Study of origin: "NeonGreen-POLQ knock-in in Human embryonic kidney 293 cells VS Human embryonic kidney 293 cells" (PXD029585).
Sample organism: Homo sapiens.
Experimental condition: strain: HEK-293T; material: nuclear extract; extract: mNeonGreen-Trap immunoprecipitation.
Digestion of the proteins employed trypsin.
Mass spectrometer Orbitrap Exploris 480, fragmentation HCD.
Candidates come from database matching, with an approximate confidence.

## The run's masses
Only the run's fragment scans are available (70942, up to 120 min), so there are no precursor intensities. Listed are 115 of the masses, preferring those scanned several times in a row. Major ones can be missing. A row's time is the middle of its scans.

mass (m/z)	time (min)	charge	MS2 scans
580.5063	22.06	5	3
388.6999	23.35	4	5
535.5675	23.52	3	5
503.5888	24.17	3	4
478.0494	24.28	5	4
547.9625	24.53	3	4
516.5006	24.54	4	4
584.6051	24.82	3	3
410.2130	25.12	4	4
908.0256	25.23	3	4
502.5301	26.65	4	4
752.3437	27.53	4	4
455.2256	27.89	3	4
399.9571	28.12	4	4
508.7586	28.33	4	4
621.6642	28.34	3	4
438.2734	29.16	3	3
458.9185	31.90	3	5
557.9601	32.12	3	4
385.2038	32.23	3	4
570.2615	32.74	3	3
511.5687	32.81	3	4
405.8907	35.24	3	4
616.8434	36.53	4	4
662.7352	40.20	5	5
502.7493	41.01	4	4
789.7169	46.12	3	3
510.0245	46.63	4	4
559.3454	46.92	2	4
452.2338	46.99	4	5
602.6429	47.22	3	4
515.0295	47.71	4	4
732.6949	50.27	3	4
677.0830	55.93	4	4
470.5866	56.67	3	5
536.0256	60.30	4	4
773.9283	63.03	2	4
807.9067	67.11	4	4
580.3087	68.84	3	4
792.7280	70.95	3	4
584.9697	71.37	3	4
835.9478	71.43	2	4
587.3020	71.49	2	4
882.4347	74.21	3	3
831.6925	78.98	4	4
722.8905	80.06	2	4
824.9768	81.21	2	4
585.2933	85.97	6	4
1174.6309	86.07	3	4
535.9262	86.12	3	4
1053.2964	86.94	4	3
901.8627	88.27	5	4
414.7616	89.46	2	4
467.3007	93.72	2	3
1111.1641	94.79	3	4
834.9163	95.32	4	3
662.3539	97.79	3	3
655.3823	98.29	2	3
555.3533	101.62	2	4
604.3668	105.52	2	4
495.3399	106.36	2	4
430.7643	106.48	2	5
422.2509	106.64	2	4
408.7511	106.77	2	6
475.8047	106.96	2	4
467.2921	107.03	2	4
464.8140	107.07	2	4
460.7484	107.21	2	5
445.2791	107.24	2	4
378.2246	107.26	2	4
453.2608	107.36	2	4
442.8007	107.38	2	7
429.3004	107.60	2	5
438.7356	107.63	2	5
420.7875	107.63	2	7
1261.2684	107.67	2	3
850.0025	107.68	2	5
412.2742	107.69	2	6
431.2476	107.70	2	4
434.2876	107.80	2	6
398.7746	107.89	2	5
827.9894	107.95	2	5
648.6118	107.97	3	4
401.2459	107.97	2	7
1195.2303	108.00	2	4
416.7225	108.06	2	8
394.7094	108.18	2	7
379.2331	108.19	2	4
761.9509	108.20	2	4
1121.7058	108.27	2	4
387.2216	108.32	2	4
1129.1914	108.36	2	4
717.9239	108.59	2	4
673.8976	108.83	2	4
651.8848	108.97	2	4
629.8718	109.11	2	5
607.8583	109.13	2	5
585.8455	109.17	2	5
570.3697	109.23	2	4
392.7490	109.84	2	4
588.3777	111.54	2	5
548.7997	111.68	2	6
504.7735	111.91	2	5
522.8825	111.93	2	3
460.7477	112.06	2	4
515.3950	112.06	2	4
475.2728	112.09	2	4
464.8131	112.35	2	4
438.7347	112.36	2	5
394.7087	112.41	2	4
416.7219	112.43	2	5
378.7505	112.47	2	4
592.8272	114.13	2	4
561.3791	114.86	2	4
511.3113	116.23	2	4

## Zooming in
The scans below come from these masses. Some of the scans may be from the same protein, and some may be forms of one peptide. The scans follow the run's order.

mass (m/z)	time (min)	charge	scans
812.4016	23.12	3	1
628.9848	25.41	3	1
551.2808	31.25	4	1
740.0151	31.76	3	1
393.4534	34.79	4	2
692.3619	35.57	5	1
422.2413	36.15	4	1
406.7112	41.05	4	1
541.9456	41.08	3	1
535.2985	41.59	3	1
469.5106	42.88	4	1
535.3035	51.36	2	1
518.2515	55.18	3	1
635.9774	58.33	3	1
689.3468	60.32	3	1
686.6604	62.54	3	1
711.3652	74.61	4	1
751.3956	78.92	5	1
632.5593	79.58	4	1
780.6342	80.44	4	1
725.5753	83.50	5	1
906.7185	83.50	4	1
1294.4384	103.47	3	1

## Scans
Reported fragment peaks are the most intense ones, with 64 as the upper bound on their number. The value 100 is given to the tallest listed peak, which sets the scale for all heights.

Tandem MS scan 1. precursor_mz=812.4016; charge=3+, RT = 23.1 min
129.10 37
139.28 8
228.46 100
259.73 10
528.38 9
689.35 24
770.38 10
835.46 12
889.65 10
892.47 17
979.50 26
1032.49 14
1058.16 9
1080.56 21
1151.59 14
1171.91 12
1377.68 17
Assignments: y8 = 835.46 | y9 +G = 892.47 | y10 +S = 979.50 | y11 +T = 1080.56 | y12 +A = 1151.59 | y14 +PE = 1377.68 | y14++ = 689.35 | y1-H2O = 129.10
Proposed sequence: NEKPTQSVSSPEATSGSTGSVEKK
ID confidence: 90%

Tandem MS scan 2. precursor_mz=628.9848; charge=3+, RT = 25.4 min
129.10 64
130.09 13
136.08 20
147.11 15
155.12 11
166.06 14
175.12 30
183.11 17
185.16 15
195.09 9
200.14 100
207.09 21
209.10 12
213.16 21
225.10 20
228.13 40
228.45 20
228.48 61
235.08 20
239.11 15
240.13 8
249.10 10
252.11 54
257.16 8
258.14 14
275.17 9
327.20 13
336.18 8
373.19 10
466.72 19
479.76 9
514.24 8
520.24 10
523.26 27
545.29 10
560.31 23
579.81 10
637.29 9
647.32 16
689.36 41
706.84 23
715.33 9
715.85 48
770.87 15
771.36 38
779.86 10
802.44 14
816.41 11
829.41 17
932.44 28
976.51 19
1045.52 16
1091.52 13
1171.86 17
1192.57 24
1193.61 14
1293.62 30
Assignments: y1 +R = 175.12 | y4 +EKQ = 560.31 | y5 +E = 689.36 | y6 +L = 802.44 | y8 +SS = 976.51 | y9 +D = 1091.52 | y10 +T = 1192.57 | y11 +T = 1293.62 | y11++ = 647.32 | y12++ +H = 715.85 | y14++ +VQ = 829.41 | b2 +NI = 228.13 | b3 +V = 327.20 | y12-H2O++ = 706.84 | y13-H2O++ = 770.87 | y13-NH3++ = 771.36 | a2 = 200.14 | int. IV-CO = 185.16 | int. IV = 213.16 | int. HT = 239.11 | int. EK-H2O = 240.13 | int. KQ = 257.16 | int. EK = 258.14
Proposed sequence: NIVQHTTDSSLEEKQR
ID confidence: 99%

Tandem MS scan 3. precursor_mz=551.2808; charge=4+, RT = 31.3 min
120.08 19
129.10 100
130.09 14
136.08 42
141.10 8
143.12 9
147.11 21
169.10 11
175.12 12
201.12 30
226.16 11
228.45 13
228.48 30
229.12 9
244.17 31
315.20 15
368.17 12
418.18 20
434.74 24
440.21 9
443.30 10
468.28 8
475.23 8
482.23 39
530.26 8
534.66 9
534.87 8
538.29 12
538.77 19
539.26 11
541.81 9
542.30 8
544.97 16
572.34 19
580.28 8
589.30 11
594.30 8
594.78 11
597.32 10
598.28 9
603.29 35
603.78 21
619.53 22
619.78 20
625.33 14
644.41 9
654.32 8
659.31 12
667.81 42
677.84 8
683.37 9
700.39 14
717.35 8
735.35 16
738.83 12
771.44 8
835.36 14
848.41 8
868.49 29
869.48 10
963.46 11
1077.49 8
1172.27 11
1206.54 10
Assignments: y1 +K = 147.11 | y2 +P = 244.17 | y3 +A = 315.20 | y4 +K = 443.30 | y5 +E = 572.34 | y6 +Q = 700.39 | y7 +A = 771.44 | y8 +P = 868.49 | y8++ = 434.74 | y12++ = 677.84 | b2 +KP = 226.16 | b5 +EDQ = 598.28 | b6 +H = 735.35 | b6++ = 368.17 | b7 +L = 848.41 | b8 +D = 963.46 | b8++ = 482.23 | b9++ +L = 538.77 | b10++ +E = 603.29 | b11++ +E = 667.81 | y1-H2O = 129.10 | y1-NH3 = 130.09 | y6-NH3 = 683.37 | b3-H2O++ = 169.10 | b6-H2O = 717.35 | b9-NH3++ = 530.26 | b10-H2O++ = 594.30 | b10-NH3++ = 594.78 | b11-NH3++ = 659.31 | int. LD-CO = 201.12 | int. LD = 229.12 | int. PAQEKA = 625.33
Proposed sequence: KPEDQHLDLEEPAQEKAPK
ID confidence: 99%

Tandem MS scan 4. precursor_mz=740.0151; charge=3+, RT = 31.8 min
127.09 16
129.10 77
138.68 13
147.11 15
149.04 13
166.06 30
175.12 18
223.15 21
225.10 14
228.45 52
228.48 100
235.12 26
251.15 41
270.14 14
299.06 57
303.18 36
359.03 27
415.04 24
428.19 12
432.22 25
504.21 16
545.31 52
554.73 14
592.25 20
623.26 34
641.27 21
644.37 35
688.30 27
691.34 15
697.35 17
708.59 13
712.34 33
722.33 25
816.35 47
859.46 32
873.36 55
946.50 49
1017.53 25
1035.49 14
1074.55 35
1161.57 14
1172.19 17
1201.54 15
Assignments: y1 +R = 175.12 | y2 +Q = 303.18 | y3 +E = 432.22 | y4 +L = 545.31 | y5 +V = 644.37 | y7 +SQ = 859.46 | y8 +S = 946.50 | y9 +A = 1017.53 | y10 +G = 1074.55 | y11 +S = 1161.57 | b6 = 688.30 | b7 +Q = 816.35 | b8 +G = 873.36 | b8-H2O++ = 428.19 | b12-H2O++ = 592.25
Proposed sequence: SREEGEQGPSSGASSQVLEQR
ID confidence: 99%

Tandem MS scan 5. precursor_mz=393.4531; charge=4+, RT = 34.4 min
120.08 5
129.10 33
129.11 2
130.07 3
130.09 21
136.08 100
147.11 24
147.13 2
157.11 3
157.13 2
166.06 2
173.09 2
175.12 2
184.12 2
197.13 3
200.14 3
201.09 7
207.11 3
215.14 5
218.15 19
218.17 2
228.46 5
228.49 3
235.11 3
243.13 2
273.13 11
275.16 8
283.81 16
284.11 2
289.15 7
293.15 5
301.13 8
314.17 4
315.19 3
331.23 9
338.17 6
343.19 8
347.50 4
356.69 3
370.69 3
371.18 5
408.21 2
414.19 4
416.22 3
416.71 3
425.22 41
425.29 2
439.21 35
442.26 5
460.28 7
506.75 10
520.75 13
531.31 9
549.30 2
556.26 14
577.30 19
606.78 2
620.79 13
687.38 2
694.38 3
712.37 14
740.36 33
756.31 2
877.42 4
Assignments: no ion series assigned
Proposed sequence: unidentified

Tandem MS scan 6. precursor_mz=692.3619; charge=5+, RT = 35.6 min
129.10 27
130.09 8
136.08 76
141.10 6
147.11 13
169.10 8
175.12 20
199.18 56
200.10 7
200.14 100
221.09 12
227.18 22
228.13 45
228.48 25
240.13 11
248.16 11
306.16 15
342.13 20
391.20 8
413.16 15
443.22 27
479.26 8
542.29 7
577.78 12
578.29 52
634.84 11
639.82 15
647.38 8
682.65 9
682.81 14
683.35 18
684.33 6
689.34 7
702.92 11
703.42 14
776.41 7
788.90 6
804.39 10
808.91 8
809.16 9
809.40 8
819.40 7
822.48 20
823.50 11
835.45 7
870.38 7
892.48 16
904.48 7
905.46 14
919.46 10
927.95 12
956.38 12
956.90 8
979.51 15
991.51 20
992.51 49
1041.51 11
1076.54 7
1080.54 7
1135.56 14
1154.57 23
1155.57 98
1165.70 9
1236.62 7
Relative to scan 1, the neutral mass is about 1022.59 Da heavier. Shared peaks include that scan's y8, y9, y10, y11 and y14++.
Assignments: y1 +K = 147.11 | y6 = 647.38 | y8 +ST = 835.45 | y9 +G = 892.48 | y10 +S = 979.51 | y11 +T = 1080.54 | y14++ +PEA = 689.34 | b2 +LI = 227.18 | b16++ = 904.48 | y1-H2O = 129.10 | y1-NH3 = 130.09 | a2 = 199.18
Proposed sequence: LIISTPNQRNEKPTQSVSSPEATSGSTGSVEKK
ID confidence: 90%

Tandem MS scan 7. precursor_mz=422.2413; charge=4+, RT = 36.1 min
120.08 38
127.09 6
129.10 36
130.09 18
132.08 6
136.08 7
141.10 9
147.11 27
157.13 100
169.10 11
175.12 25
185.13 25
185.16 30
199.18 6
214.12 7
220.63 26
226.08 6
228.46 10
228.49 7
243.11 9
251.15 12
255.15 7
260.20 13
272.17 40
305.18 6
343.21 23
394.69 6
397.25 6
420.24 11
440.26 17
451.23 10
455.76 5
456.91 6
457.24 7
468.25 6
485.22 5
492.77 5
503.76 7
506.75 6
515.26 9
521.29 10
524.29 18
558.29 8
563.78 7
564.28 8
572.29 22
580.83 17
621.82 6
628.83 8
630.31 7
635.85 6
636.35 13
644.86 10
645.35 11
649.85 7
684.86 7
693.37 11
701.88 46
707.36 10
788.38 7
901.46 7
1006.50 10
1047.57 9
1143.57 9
Assignments: y1 +K = 147.11 | y2 +I = 260.20 | y3 +H = 397.25 | y7++ = 455.76 | y8 +H = 1047.57 | y8++ = 524.29 | y10++ +QL = 644.86 | y11++ +N = 701.88 | y11+++ = 468.25 | b2 +AL = 185.13 | b10++ = 580.83 | b11++ +E = 645.35 | y1-H2O = 129.10 | y1-NH3 = 130.09 | y10-H2O++ = 635.85 | y11-NH3++ = 693.37 | b11-H2O++ = 636.35 | a2 = 157.13
Proposed sequence: ALVNQLHERVEHIK
ID confidence: 99%

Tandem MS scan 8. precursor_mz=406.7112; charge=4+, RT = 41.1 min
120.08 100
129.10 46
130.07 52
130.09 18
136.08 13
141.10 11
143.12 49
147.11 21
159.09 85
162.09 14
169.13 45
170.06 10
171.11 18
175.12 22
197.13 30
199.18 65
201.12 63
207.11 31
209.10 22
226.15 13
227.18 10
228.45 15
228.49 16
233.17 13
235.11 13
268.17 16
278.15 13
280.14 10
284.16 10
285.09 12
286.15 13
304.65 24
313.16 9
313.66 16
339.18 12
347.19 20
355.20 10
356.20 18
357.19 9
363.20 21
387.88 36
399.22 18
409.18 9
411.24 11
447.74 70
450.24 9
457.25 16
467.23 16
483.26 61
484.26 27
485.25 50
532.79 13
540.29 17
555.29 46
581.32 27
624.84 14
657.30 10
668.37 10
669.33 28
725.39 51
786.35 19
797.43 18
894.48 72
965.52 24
Assignments: y1 +K = 147.11 | y3 +AE = 347.19 | y4 +H = 484.26 | y4+++ = 162.09 | y5 +A = 555.29 | y5++ = 278.15 | y6 +I = 668.37 | y7 +G = 725.39 | y7++ = 363.20 | b2 +ER = 286.15 | b3 +A = 357.19 | b4 +Q = 485.25 | b6 +WD = 786.35 | y1-H2O = 129.10 | y1-NH3 = 130.09 | b3-H2O = 339.18 | b4-H2O = 467.23 | a4 = 457.25 | int. AHA = 280.14 | int. RAQ = 356.20 | int. AHAE = 409.18 | Imm-W = 159.09
Proposed sequence: ERAQWDIGIAHAEK
ID confidence: 99%

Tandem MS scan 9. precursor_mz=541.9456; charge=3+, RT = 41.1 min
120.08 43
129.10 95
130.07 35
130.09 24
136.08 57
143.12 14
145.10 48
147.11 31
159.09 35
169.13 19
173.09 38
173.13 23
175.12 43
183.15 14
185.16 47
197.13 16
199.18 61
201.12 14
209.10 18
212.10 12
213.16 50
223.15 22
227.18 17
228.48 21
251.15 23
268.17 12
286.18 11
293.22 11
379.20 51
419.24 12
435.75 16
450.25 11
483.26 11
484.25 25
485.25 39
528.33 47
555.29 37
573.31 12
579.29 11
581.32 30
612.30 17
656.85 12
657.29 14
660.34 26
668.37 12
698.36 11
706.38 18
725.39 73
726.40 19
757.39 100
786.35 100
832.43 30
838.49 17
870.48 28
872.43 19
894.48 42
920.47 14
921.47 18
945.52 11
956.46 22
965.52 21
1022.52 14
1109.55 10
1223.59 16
The same neutral mass as scan 8, at another charge and at about the same time. Shared peaks include that scan's b4, b6, y1, y4, y5, y6 and y7.
Assignments: y1 +K = 147.11 | y4 +HAE = 484.25 | y5 +A = 555.29 | y6 +I = 668.37 | y7 +G = 725.39 | b4 = 485.25 | b6 +WD = 786.35 | b8 +IG = 956.46 | y1-H2O = 129.10 | y1-NH3 = 130.09 | Imm-W = 159.09
Proposed sequence: ERAQWDIGIAHAEK
ID confidence: 99%

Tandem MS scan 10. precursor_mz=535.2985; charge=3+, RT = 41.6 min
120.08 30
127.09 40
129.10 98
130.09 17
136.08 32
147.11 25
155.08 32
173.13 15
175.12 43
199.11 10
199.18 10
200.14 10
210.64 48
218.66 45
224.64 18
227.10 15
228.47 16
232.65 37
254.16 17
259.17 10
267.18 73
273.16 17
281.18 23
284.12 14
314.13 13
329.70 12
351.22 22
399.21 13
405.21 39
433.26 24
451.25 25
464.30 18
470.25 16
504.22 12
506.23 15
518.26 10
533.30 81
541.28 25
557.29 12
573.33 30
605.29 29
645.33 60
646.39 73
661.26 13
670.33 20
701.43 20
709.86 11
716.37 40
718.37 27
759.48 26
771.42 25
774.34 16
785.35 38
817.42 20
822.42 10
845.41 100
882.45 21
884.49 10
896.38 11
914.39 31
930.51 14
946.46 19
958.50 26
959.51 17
Assignments: y1 +R = 175.12 | y3 +TE = 405.21 | y4 +K = 533.30 | y5 +I = 646.39 | y6 +I = 759.48 | b3 +RLY = 433.26 | b5 +PD = 645.33 | b6 +A = 716.37 | b7 +E = 845.41 | b8 +I = 958.50 | b2-NH3++ = 127.09 | a7 = 817.42 | a8 = 930.51 | int. PDA = 284.12 | Imm-Y = 136.08
Proposed sequence: RLYPDAEIIKTER
ID confidence: 99%
Further peaks fit a co-eluting peptide: DKECGQLLISENQK [z=3] - y1 = 147.11 | y4 = 518.26 | y5 = 605.29 | b6 = 661.26 | y6 = 718.37 | b7 = 774.34

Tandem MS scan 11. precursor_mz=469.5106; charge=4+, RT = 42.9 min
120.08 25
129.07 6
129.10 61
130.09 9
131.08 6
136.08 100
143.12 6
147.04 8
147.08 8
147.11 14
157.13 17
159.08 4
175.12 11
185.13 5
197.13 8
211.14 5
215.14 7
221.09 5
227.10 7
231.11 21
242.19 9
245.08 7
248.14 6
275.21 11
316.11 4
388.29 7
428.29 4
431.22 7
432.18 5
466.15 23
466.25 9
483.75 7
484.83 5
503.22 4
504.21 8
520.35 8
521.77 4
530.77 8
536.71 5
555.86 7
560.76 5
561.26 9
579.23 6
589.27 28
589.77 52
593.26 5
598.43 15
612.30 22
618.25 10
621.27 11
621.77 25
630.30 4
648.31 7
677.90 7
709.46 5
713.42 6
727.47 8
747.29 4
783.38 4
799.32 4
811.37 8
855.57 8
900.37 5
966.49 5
Assignments: y1 +K = 147.11 | y2 +K = 275.21 | y3 +I = 388.29 | y5 +PI = 598.43 | y6 +E = 727.47 | y7 +K = 855.57 | y7++ = 428.29 | y8++ +L = 484.83 | y9++ +A = 520.35 | y10++ +A = 555.86 | y12++ +DE = 677.90 | y13++ +A = 713.42 | y1-H2O = 129.10 | y1-NH3 = 130.09 | y6-H2O = 709.46 | b4-H2O = 432.18 | b5-H2O = 503.22 | b5-NH3 = 504.21 | b6-H2O = 618.25 | b7-H2O = 747.29 | b12-H2O++ = 630.30 | a2 = 248.14 | int. ADE = 316.11 | Imm-F = 120.08
Proposed sequence: QFSSADEAALKEPIIKK
ID confidence: 99%

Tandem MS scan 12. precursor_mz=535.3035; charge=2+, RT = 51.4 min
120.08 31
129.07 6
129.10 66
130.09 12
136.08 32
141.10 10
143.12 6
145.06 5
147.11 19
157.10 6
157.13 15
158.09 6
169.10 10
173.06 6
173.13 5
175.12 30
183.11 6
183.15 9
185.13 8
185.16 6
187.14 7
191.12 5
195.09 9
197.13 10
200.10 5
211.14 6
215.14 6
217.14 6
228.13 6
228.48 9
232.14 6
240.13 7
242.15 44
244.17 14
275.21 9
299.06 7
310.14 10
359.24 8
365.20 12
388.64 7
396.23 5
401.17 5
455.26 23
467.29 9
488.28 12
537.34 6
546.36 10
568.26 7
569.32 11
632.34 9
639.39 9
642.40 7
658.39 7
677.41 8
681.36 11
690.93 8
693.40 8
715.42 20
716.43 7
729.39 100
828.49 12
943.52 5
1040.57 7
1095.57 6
Assignments: y1 +R = 175.12 | y2 +G = 232.14 | y6 = 632.34 | y7 +P = 729.39 | y7++ = 365.20 | b2 +GA = 129.07 | b3 +L = 242.15 | y1-NH3 = 158.09
Proposed sequence: GALVPSALEGR
ID confidence: 85%

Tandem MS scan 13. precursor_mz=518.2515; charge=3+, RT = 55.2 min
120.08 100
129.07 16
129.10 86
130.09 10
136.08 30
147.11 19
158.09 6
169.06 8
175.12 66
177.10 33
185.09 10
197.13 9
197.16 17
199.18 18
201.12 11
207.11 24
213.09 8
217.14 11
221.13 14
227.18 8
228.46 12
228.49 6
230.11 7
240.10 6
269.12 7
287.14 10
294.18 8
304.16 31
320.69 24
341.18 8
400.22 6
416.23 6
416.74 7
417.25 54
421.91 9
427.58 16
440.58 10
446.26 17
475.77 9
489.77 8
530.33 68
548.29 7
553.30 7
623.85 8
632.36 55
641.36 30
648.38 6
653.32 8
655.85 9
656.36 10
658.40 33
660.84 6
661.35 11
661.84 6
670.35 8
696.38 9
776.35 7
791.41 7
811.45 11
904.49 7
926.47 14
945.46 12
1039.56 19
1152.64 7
Assignments: no ion series assigned
Proposed sequence: unidentified

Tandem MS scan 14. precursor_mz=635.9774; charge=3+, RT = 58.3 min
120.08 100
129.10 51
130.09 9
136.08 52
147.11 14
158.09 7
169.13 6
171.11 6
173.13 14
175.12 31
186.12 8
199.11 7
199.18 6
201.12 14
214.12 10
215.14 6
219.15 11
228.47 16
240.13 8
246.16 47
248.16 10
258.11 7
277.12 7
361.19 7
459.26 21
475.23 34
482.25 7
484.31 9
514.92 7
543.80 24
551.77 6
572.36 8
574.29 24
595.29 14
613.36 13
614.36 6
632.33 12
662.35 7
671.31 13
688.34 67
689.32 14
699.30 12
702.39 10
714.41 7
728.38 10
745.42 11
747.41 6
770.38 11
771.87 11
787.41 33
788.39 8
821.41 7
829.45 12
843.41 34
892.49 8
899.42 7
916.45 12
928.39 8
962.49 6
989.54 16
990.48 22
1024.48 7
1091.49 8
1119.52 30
Assignments: y1 +R = 175.12 | y2 +A = 246.16 | y3 +D = 361.19 | y4 +N = 475.23 | y5 +V = 574.29 | y6 +N = 688.34 | y7 +V = 787.41 | y8 +E = 916.45 | b4 = 484.31 | b6 +ED = 728.38 | b7 +D = 843.41 | b8 +F = 990.48 | b9 +E = 1119.52 | y1-NH3 = 158.09 | y6-NH3 = 671.31 | y7-NH3 = 770.38 | y8-NH3 = 899.42 | b2-H2O = 240.13 | a8 = 962.49 | int. VN-CO = 186.12 | int. VN = 214.12 | int. FE = 277.12 | Imm-F = 120.08
Proposed sequence: KELIEDDFEVNVNDAR
ID confidence: 99%

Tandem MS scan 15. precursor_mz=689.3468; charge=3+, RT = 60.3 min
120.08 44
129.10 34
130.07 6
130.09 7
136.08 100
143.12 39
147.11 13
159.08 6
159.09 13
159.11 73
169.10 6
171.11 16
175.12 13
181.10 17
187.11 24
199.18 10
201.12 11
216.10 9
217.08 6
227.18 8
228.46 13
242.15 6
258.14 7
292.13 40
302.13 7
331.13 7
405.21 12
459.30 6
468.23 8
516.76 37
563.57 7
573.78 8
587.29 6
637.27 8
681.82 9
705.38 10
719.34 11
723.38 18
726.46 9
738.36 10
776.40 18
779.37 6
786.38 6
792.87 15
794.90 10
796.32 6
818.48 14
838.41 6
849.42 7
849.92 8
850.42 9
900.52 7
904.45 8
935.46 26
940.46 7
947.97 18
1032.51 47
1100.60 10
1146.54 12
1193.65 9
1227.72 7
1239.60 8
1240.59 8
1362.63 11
Assignments: y1 +K = 147.11 | y6 = 723.38 | y7 +D = 838.41 | y8 +P = 935.46 | y8++ = 468.23 | y9 +P = 1032.51 | y9++ = 516.76 | y10 +N = 1146.54 | y10++ = 573.78 | y12 +SE = 1362.63 | y12++ = 681.82 | y13++ +L = 738.36 | y14++ +L = 794.90 | y16++ +YQ = 940.46 | b2 +SV = 187.11 | y1-H2O = 129.10 | y1-NH3 = 130.09 | y14-NH3++ = 786.38 | y15-NH3++ = 850.42 | b2-H2O = 169.10 | a2 = 159.11 | int. LL-CO = 199.18 | int. LS = 201.12 | int. SE = 217.08 | int. LL = 227.18 | int. QL = 242.15 | int. YQ = 292.13 | int. SEN = 331.13 | int. YQL = 405.21 | Imm-F = 120.08 | Imm-Y = 136.08
Proposed sequence: SVYQLLSENPPDGERFSK
ID confidence: 99%

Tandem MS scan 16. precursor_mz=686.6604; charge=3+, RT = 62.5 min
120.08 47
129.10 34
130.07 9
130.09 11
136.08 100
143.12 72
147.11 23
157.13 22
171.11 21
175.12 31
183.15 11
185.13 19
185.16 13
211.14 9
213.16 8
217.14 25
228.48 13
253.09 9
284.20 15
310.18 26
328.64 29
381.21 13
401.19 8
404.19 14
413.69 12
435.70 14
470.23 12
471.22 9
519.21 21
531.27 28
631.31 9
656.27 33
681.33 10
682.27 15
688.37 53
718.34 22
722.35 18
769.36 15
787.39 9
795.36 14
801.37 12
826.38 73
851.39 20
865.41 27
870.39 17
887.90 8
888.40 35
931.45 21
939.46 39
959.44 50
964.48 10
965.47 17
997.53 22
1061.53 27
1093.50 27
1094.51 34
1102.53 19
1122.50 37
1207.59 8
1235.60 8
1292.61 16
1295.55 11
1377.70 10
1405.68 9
Assignments: y1 +K = 147.11 | y2 +Y = 310.18 | y3 +A = 381.21 | y5 +SY = 631.31 | y6 +S = 718.34 | y7 +F = 865.41 | y9 +PM = 1093.50 | y11 +SD = 1295.55 | y15++ = 887.90 | b2 +GL = 171.11 | b3 +I = 284.20 | b9 = 965.47 | y1-H2O = 129.10 | y1-NH3 = 130.09 | a2 = 143.12 | Imm-F = 120.08 | Imm-Y = 136.08 | y9 M+1 = 1094.51
Proposed sequence: GLIVQDHSDPMFSSYAYK
ID confidence: 99%

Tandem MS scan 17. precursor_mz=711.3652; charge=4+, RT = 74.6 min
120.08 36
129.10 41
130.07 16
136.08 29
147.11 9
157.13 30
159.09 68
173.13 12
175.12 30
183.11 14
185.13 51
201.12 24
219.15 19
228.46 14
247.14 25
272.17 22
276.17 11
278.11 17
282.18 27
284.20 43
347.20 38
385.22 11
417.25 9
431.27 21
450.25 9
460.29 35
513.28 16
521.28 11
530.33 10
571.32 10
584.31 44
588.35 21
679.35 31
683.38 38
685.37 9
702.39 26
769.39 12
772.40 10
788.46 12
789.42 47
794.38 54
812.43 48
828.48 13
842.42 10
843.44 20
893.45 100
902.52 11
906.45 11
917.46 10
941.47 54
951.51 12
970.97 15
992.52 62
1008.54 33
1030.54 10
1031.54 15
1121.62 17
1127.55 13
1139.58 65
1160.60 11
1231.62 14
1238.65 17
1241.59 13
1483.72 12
Assignments: y1 +R = 175.12 | y2 +T = 276.17 | y3 +A = 347.20 | y4 +L = 460.29 | y5 +Q = 588.35 | y6 +N = 702.39 | y7 +S = 789.42 | y9 +EL = 1031.54 | y10 +E = 1160.60 | y11 +A = 1231.62 | b3 +RID = 385.22 | b4 +Q = 513.28 | b5 +A = 584.31 | b6 +V = 683.38 | b7 +E = 812.43 | b8 +E = 941.47 | b9 +W = 1127.55 | b10 +N = 1241.59 | b12 +IE = 1483.72 | b15++ +KAE = 906.45 | b16++ +E = 970.97 | y5-NH3 = 571.32 | y6-NH3 = 685.37 | y7-NH3 = 772.40 | Imm-W = 159.09
Proposed sequence: RIDQAVEEWNIEKAEELSNQLATR
ID confidence: 99%
Further peaks fit a co-eluting peptide: AIVFVVDSAAFQR [z=2] - b2 = 185.13 | b3 = 284.20 | b4 = 431.27 | y3 = 450.25 | y4 = 521.28 | b5 = 530.33 | y6 = 679.35 | y7 = 794.38 | y8 = 893.45 | y9 = 992.52 | y10 = 1139.58 | y11 = 1238.65

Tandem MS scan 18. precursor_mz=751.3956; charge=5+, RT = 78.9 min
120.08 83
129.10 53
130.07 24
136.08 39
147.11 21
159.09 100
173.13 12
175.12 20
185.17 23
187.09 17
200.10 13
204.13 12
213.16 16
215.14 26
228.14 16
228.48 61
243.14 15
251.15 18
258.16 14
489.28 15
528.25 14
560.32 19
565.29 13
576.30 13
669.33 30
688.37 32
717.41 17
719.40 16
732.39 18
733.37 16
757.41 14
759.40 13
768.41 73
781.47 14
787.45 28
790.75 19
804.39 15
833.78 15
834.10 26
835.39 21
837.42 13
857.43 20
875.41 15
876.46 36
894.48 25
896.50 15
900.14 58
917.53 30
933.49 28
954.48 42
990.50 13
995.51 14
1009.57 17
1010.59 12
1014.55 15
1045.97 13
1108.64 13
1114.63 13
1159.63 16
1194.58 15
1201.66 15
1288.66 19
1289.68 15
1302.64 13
Assignments: y1 +K = 147.11 | y6 = 781.47 | y7 +D = 896.50 | y8 +L = 1009.57 | y9 +V = 1108.64 | y21+++ = 790.75 | y22+++ +E = 833.78 | y23+++ +Q = 876.46 | y24+++ +A = 900.14 | b2 +LH = 251.15 | b6 = 669.33 | b7 +V = 768.41 | b8 +W = 954.48 | y1-H2O = 129.10 | b13-NH3++ = 733.37 | Imm-F = 120.08 | Imm-W = 159.09
Proposed sequence: LHVGDFVWVAQETNPRDPANPGELVLDHIVERK isolated at M+2
ID confidence: 85%

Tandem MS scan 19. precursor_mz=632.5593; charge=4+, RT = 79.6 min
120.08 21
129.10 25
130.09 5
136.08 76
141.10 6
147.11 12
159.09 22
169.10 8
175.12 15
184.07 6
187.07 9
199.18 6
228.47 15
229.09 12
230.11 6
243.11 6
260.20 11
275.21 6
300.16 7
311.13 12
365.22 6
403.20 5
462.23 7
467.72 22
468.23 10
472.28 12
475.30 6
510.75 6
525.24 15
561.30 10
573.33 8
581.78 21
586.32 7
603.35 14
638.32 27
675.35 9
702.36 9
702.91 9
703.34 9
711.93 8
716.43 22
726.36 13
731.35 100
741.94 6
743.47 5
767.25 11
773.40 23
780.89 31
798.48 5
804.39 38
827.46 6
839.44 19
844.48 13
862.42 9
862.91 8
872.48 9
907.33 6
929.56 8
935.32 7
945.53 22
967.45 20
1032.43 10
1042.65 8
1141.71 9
Assignments: y1 +R = 175.12 | y6++ = 403.20 | y7++ +E = 467.72 | y8++ +D = 525.24 | y9++ +I = 581.78 | y10++ +L = 638.32 | y12++ +GE = 731.35 | y13++ +V = 780.89 | y14++ +Y = 862.42 | b4 = 462.23 | b5 +V = 561.30 | b6 +N = 675.35 | b7 +E = 804.39 | b8 +Y = 967.45 | y8-NH3 = 1032.43 | b2-NH3 = 169.10 | int. GE = 187.07 | int. GEL = 300.16 | Imm-F = 120.08 | Imm-Y = 136.08
Proposed sequence: KGEFVNEYVGELIDEEECRLR
ID confidence: 99%

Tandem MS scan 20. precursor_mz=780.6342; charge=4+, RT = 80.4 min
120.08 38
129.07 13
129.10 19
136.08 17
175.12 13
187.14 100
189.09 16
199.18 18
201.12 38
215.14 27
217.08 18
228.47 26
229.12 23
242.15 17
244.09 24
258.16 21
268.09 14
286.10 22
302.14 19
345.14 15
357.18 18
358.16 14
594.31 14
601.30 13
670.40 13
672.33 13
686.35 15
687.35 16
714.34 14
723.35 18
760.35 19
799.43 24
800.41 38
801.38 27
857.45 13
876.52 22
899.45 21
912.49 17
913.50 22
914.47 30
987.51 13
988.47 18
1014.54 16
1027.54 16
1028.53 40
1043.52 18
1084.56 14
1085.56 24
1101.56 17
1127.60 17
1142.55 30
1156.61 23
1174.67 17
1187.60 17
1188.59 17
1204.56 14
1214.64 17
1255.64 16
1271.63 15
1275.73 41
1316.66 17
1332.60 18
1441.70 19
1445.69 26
Assignments: y5 = 601.30 | y6 +A = 672.33 | y8 +VQ = 899.45 | y10 +NE = 1142.55 | y11 +L = 1255.64 | b2 +TI = 215.14 | b8 = 912.49 | b10 +FE = 1188.59 | y1-H2O = 129.10 | a2 = 187.14 | int. LNE = 357.18 | Imm-F = 120.08 | b8 M+1 = 913.50
Proposed sequence: TIQNGRELFESSLCGDLLNEVQASEHTK isolated at M+1
ID confidence: 90%

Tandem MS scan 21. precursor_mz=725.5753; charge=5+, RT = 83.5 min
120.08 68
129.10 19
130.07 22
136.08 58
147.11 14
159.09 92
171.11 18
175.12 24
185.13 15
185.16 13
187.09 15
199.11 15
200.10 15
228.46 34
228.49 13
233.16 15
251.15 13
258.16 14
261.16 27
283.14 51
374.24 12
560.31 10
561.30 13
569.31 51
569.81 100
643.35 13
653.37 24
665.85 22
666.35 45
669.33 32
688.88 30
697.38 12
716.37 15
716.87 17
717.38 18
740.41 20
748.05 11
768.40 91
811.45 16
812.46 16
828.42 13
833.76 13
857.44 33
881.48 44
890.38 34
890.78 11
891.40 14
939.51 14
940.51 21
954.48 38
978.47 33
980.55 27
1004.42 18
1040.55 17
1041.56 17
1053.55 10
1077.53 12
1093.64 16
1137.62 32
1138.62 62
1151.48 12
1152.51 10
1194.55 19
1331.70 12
Assignments: y1 +R = 175.12 | y5 = 653.37 | y7 +LD = 881.48 | y8 +V = 980.55 | y9 +L = 1093.64 | y12++ +PGE = 688.88 | y20+++ = 748.05 | y22+++ +QE = 833.76 | y23+++ +A = 857.44 | b2 +LH = 251.15 | b6 = 669.33 | b7 +V = 768.40 | b8 +W = 954.48 | b9 +V = 1053.55 | a7 = 740.41 | Imm-F = 120.08 | Imm-W = 159.09
Proposed sequence: LHVGDFVWVAQETNPRDPANPGELVLDHIVER isolated at M+1
ID confidence: 90%

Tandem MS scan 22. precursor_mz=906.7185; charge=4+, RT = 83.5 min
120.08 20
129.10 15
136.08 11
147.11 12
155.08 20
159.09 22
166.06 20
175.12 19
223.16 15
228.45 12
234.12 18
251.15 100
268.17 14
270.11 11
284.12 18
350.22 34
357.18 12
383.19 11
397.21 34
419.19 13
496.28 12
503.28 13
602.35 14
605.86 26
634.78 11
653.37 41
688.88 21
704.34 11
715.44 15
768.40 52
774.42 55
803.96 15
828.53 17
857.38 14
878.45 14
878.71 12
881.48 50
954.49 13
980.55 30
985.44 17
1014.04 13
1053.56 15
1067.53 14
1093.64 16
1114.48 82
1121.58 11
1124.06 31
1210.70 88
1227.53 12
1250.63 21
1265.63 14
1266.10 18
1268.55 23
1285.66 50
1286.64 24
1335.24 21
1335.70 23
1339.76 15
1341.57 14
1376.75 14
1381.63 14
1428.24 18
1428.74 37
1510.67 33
Assignments: y1 +R = 175.12 | y5 = 653.37 | y7 +LD = 881.48 | y8 +V = 980.55 | y9 +L = 1093.64 | y12 +PGE = 1376.75 | y12++ = 688.88 | y18++ = 1014.04 | y20++ +TN = 1121.58 | y23++ +AQE = 1285.66 | b2 +LH = 251.15 | b3 +V = 350.22 | b7 = 768.40 | b8 +W = 954.49 | b9 +V = 1053.56 | b20++ = 1124.06 | b23++ +PGE = 1265.63 | b26++ +LVL = 1428.24 | y16-H2O++ = 878.45 | a2 = 223.16 | int. PG = 155.08 | int. DPA = 284.12 | int. PGEL = 397.21 | int. VGDF = 419.19 | int. PGELV = 496.28 | Imm-F = 120.08 | Imm-W = 159.09 | b26++ M+1 = 1428.74
Proposed sequence: LHVGDFVWVAQETNPRDPANPGELVLDHIVER isolated at M+1
ID confidence: 90%

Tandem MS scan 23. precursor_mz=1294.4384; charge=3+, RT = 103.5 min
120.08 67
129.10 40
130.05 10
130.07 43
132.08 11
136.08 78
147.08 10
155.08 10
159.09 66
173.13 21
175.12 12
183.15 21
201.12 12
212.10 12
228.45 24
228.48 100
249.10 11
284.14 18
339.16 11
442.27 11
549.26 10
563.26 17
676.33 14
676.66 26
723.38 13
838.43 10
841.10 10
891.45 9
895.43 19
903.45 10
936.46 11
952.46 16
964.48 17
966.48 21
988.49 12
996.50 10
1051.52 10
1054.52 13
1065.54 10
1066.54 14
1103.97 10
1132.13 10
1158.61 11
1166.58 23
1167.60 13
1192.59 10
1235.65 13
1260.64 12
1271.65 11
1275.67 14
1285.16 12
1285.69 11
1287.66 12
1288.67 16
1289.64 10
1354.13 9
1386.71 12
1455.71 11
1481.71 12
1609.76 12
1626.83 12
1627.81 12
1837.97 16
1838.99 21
Assignments: no ion series assigned
Proposed sequence: unknown

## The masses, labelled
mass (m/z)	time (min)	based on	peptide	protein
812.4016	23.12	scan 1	NEKPTQSVSSPEATSGSTGSVEKK	NSD3
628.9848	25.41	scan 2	NIVQHTTDSSLEEKQR	ESF1
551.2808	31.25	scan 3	KPEDQHLDLEEPAQEKAPK	BAHCC1
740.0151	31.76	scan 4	SREEGEQGPSSGASSQVLEQR	BAHCC1
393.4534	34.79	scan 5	not assigned	-
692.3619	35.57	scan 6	LIISTPNQRNEKPTQSVSSPEATSGSTGSVEKK	NSD3
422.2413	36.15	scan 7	ALVNQLHERVEHIK	MCCC2
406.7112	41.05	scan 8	ERAQWDIGIAHAEK	NSD3
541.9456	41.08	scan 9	ERAQWDIGIAHAEK	NSD3
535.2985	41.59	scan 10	RLYPDAEIIKTER	NSD3
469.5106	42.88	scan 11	QFSSADEAALKEPIIKK	MCCC2
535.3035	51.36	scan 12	GALVPSALEGR	NSD3
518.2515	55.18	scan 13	not assigned	-
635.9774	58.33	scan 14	KELIEDDFEVNVNDAR	ESF1
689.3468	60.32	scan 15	SVYQLLSENPPDGERFSK	THOC1
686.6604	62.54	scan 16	GLIVQDHSDPMFSSYAYK	NSD3
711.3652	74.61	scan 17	RIDQAVEEWNIEKAEELSNQLATR	FAM204A
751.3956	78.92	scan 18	LHVGDFVWVAQETNPRDPANPGELVLDHIVERK isolated at M+2	MUS81
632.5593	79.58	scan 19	KGEFVNEYVGELIDEEECRLR	NSD3
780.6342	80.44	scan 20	TIQNGRELFESSLCGDLLNEVQASEHTK isolated at M+1	NSD3
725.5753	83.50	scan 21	LHVGDFVWVAQETNPRDPANPGELVLDHIVER isolated at M+1	MUS81
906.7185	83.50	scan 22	LHVGDFVWVAQETNPRDPANPGELVLDHIVER isolated at M+1	MUS81
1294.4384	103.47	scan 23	not assigned	-

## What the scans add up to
- Scans 1, 6, 8, 9, 10, 12, 16, 19 and 20: 8 peptides of Histone-lysine N-methyltransferase NSD3 (NSD3, Q9BZ95). These scans cover residues 160-187, 364-377, 543-575, 871-888, 1142-1154, 1167-1187 and 1392-1402 of its 1437 residues.
- Scans 2 and 14: 2 peptides of ESF1 homolog (ESF1, Q9H501). These scans cover residues 171-186 and 746-761 of its 851 residues.
- Scans 3 and 4: 2 peptides of BAH and coiled-coil domain-containing protein 1 (BAHCC1, Q9P281). These scans cover residues 947-965 and 1217-1237 of its 2639 residues.
- Scans 7 and 11: 2 peptides of Methylcrotonoyl-CoA carboxylase beta chain, mitochondrial (MCCC2, Q9HCC0). These scans cover residues 51-64 and 496-512 of its 563 residues.
- Scans 18, 21 and 22: 2 peptides of Structure-specific endonuclease subunit MUS81 (MUS81, Q96NY9). These scans cover residues 303-335 of its 551 residues.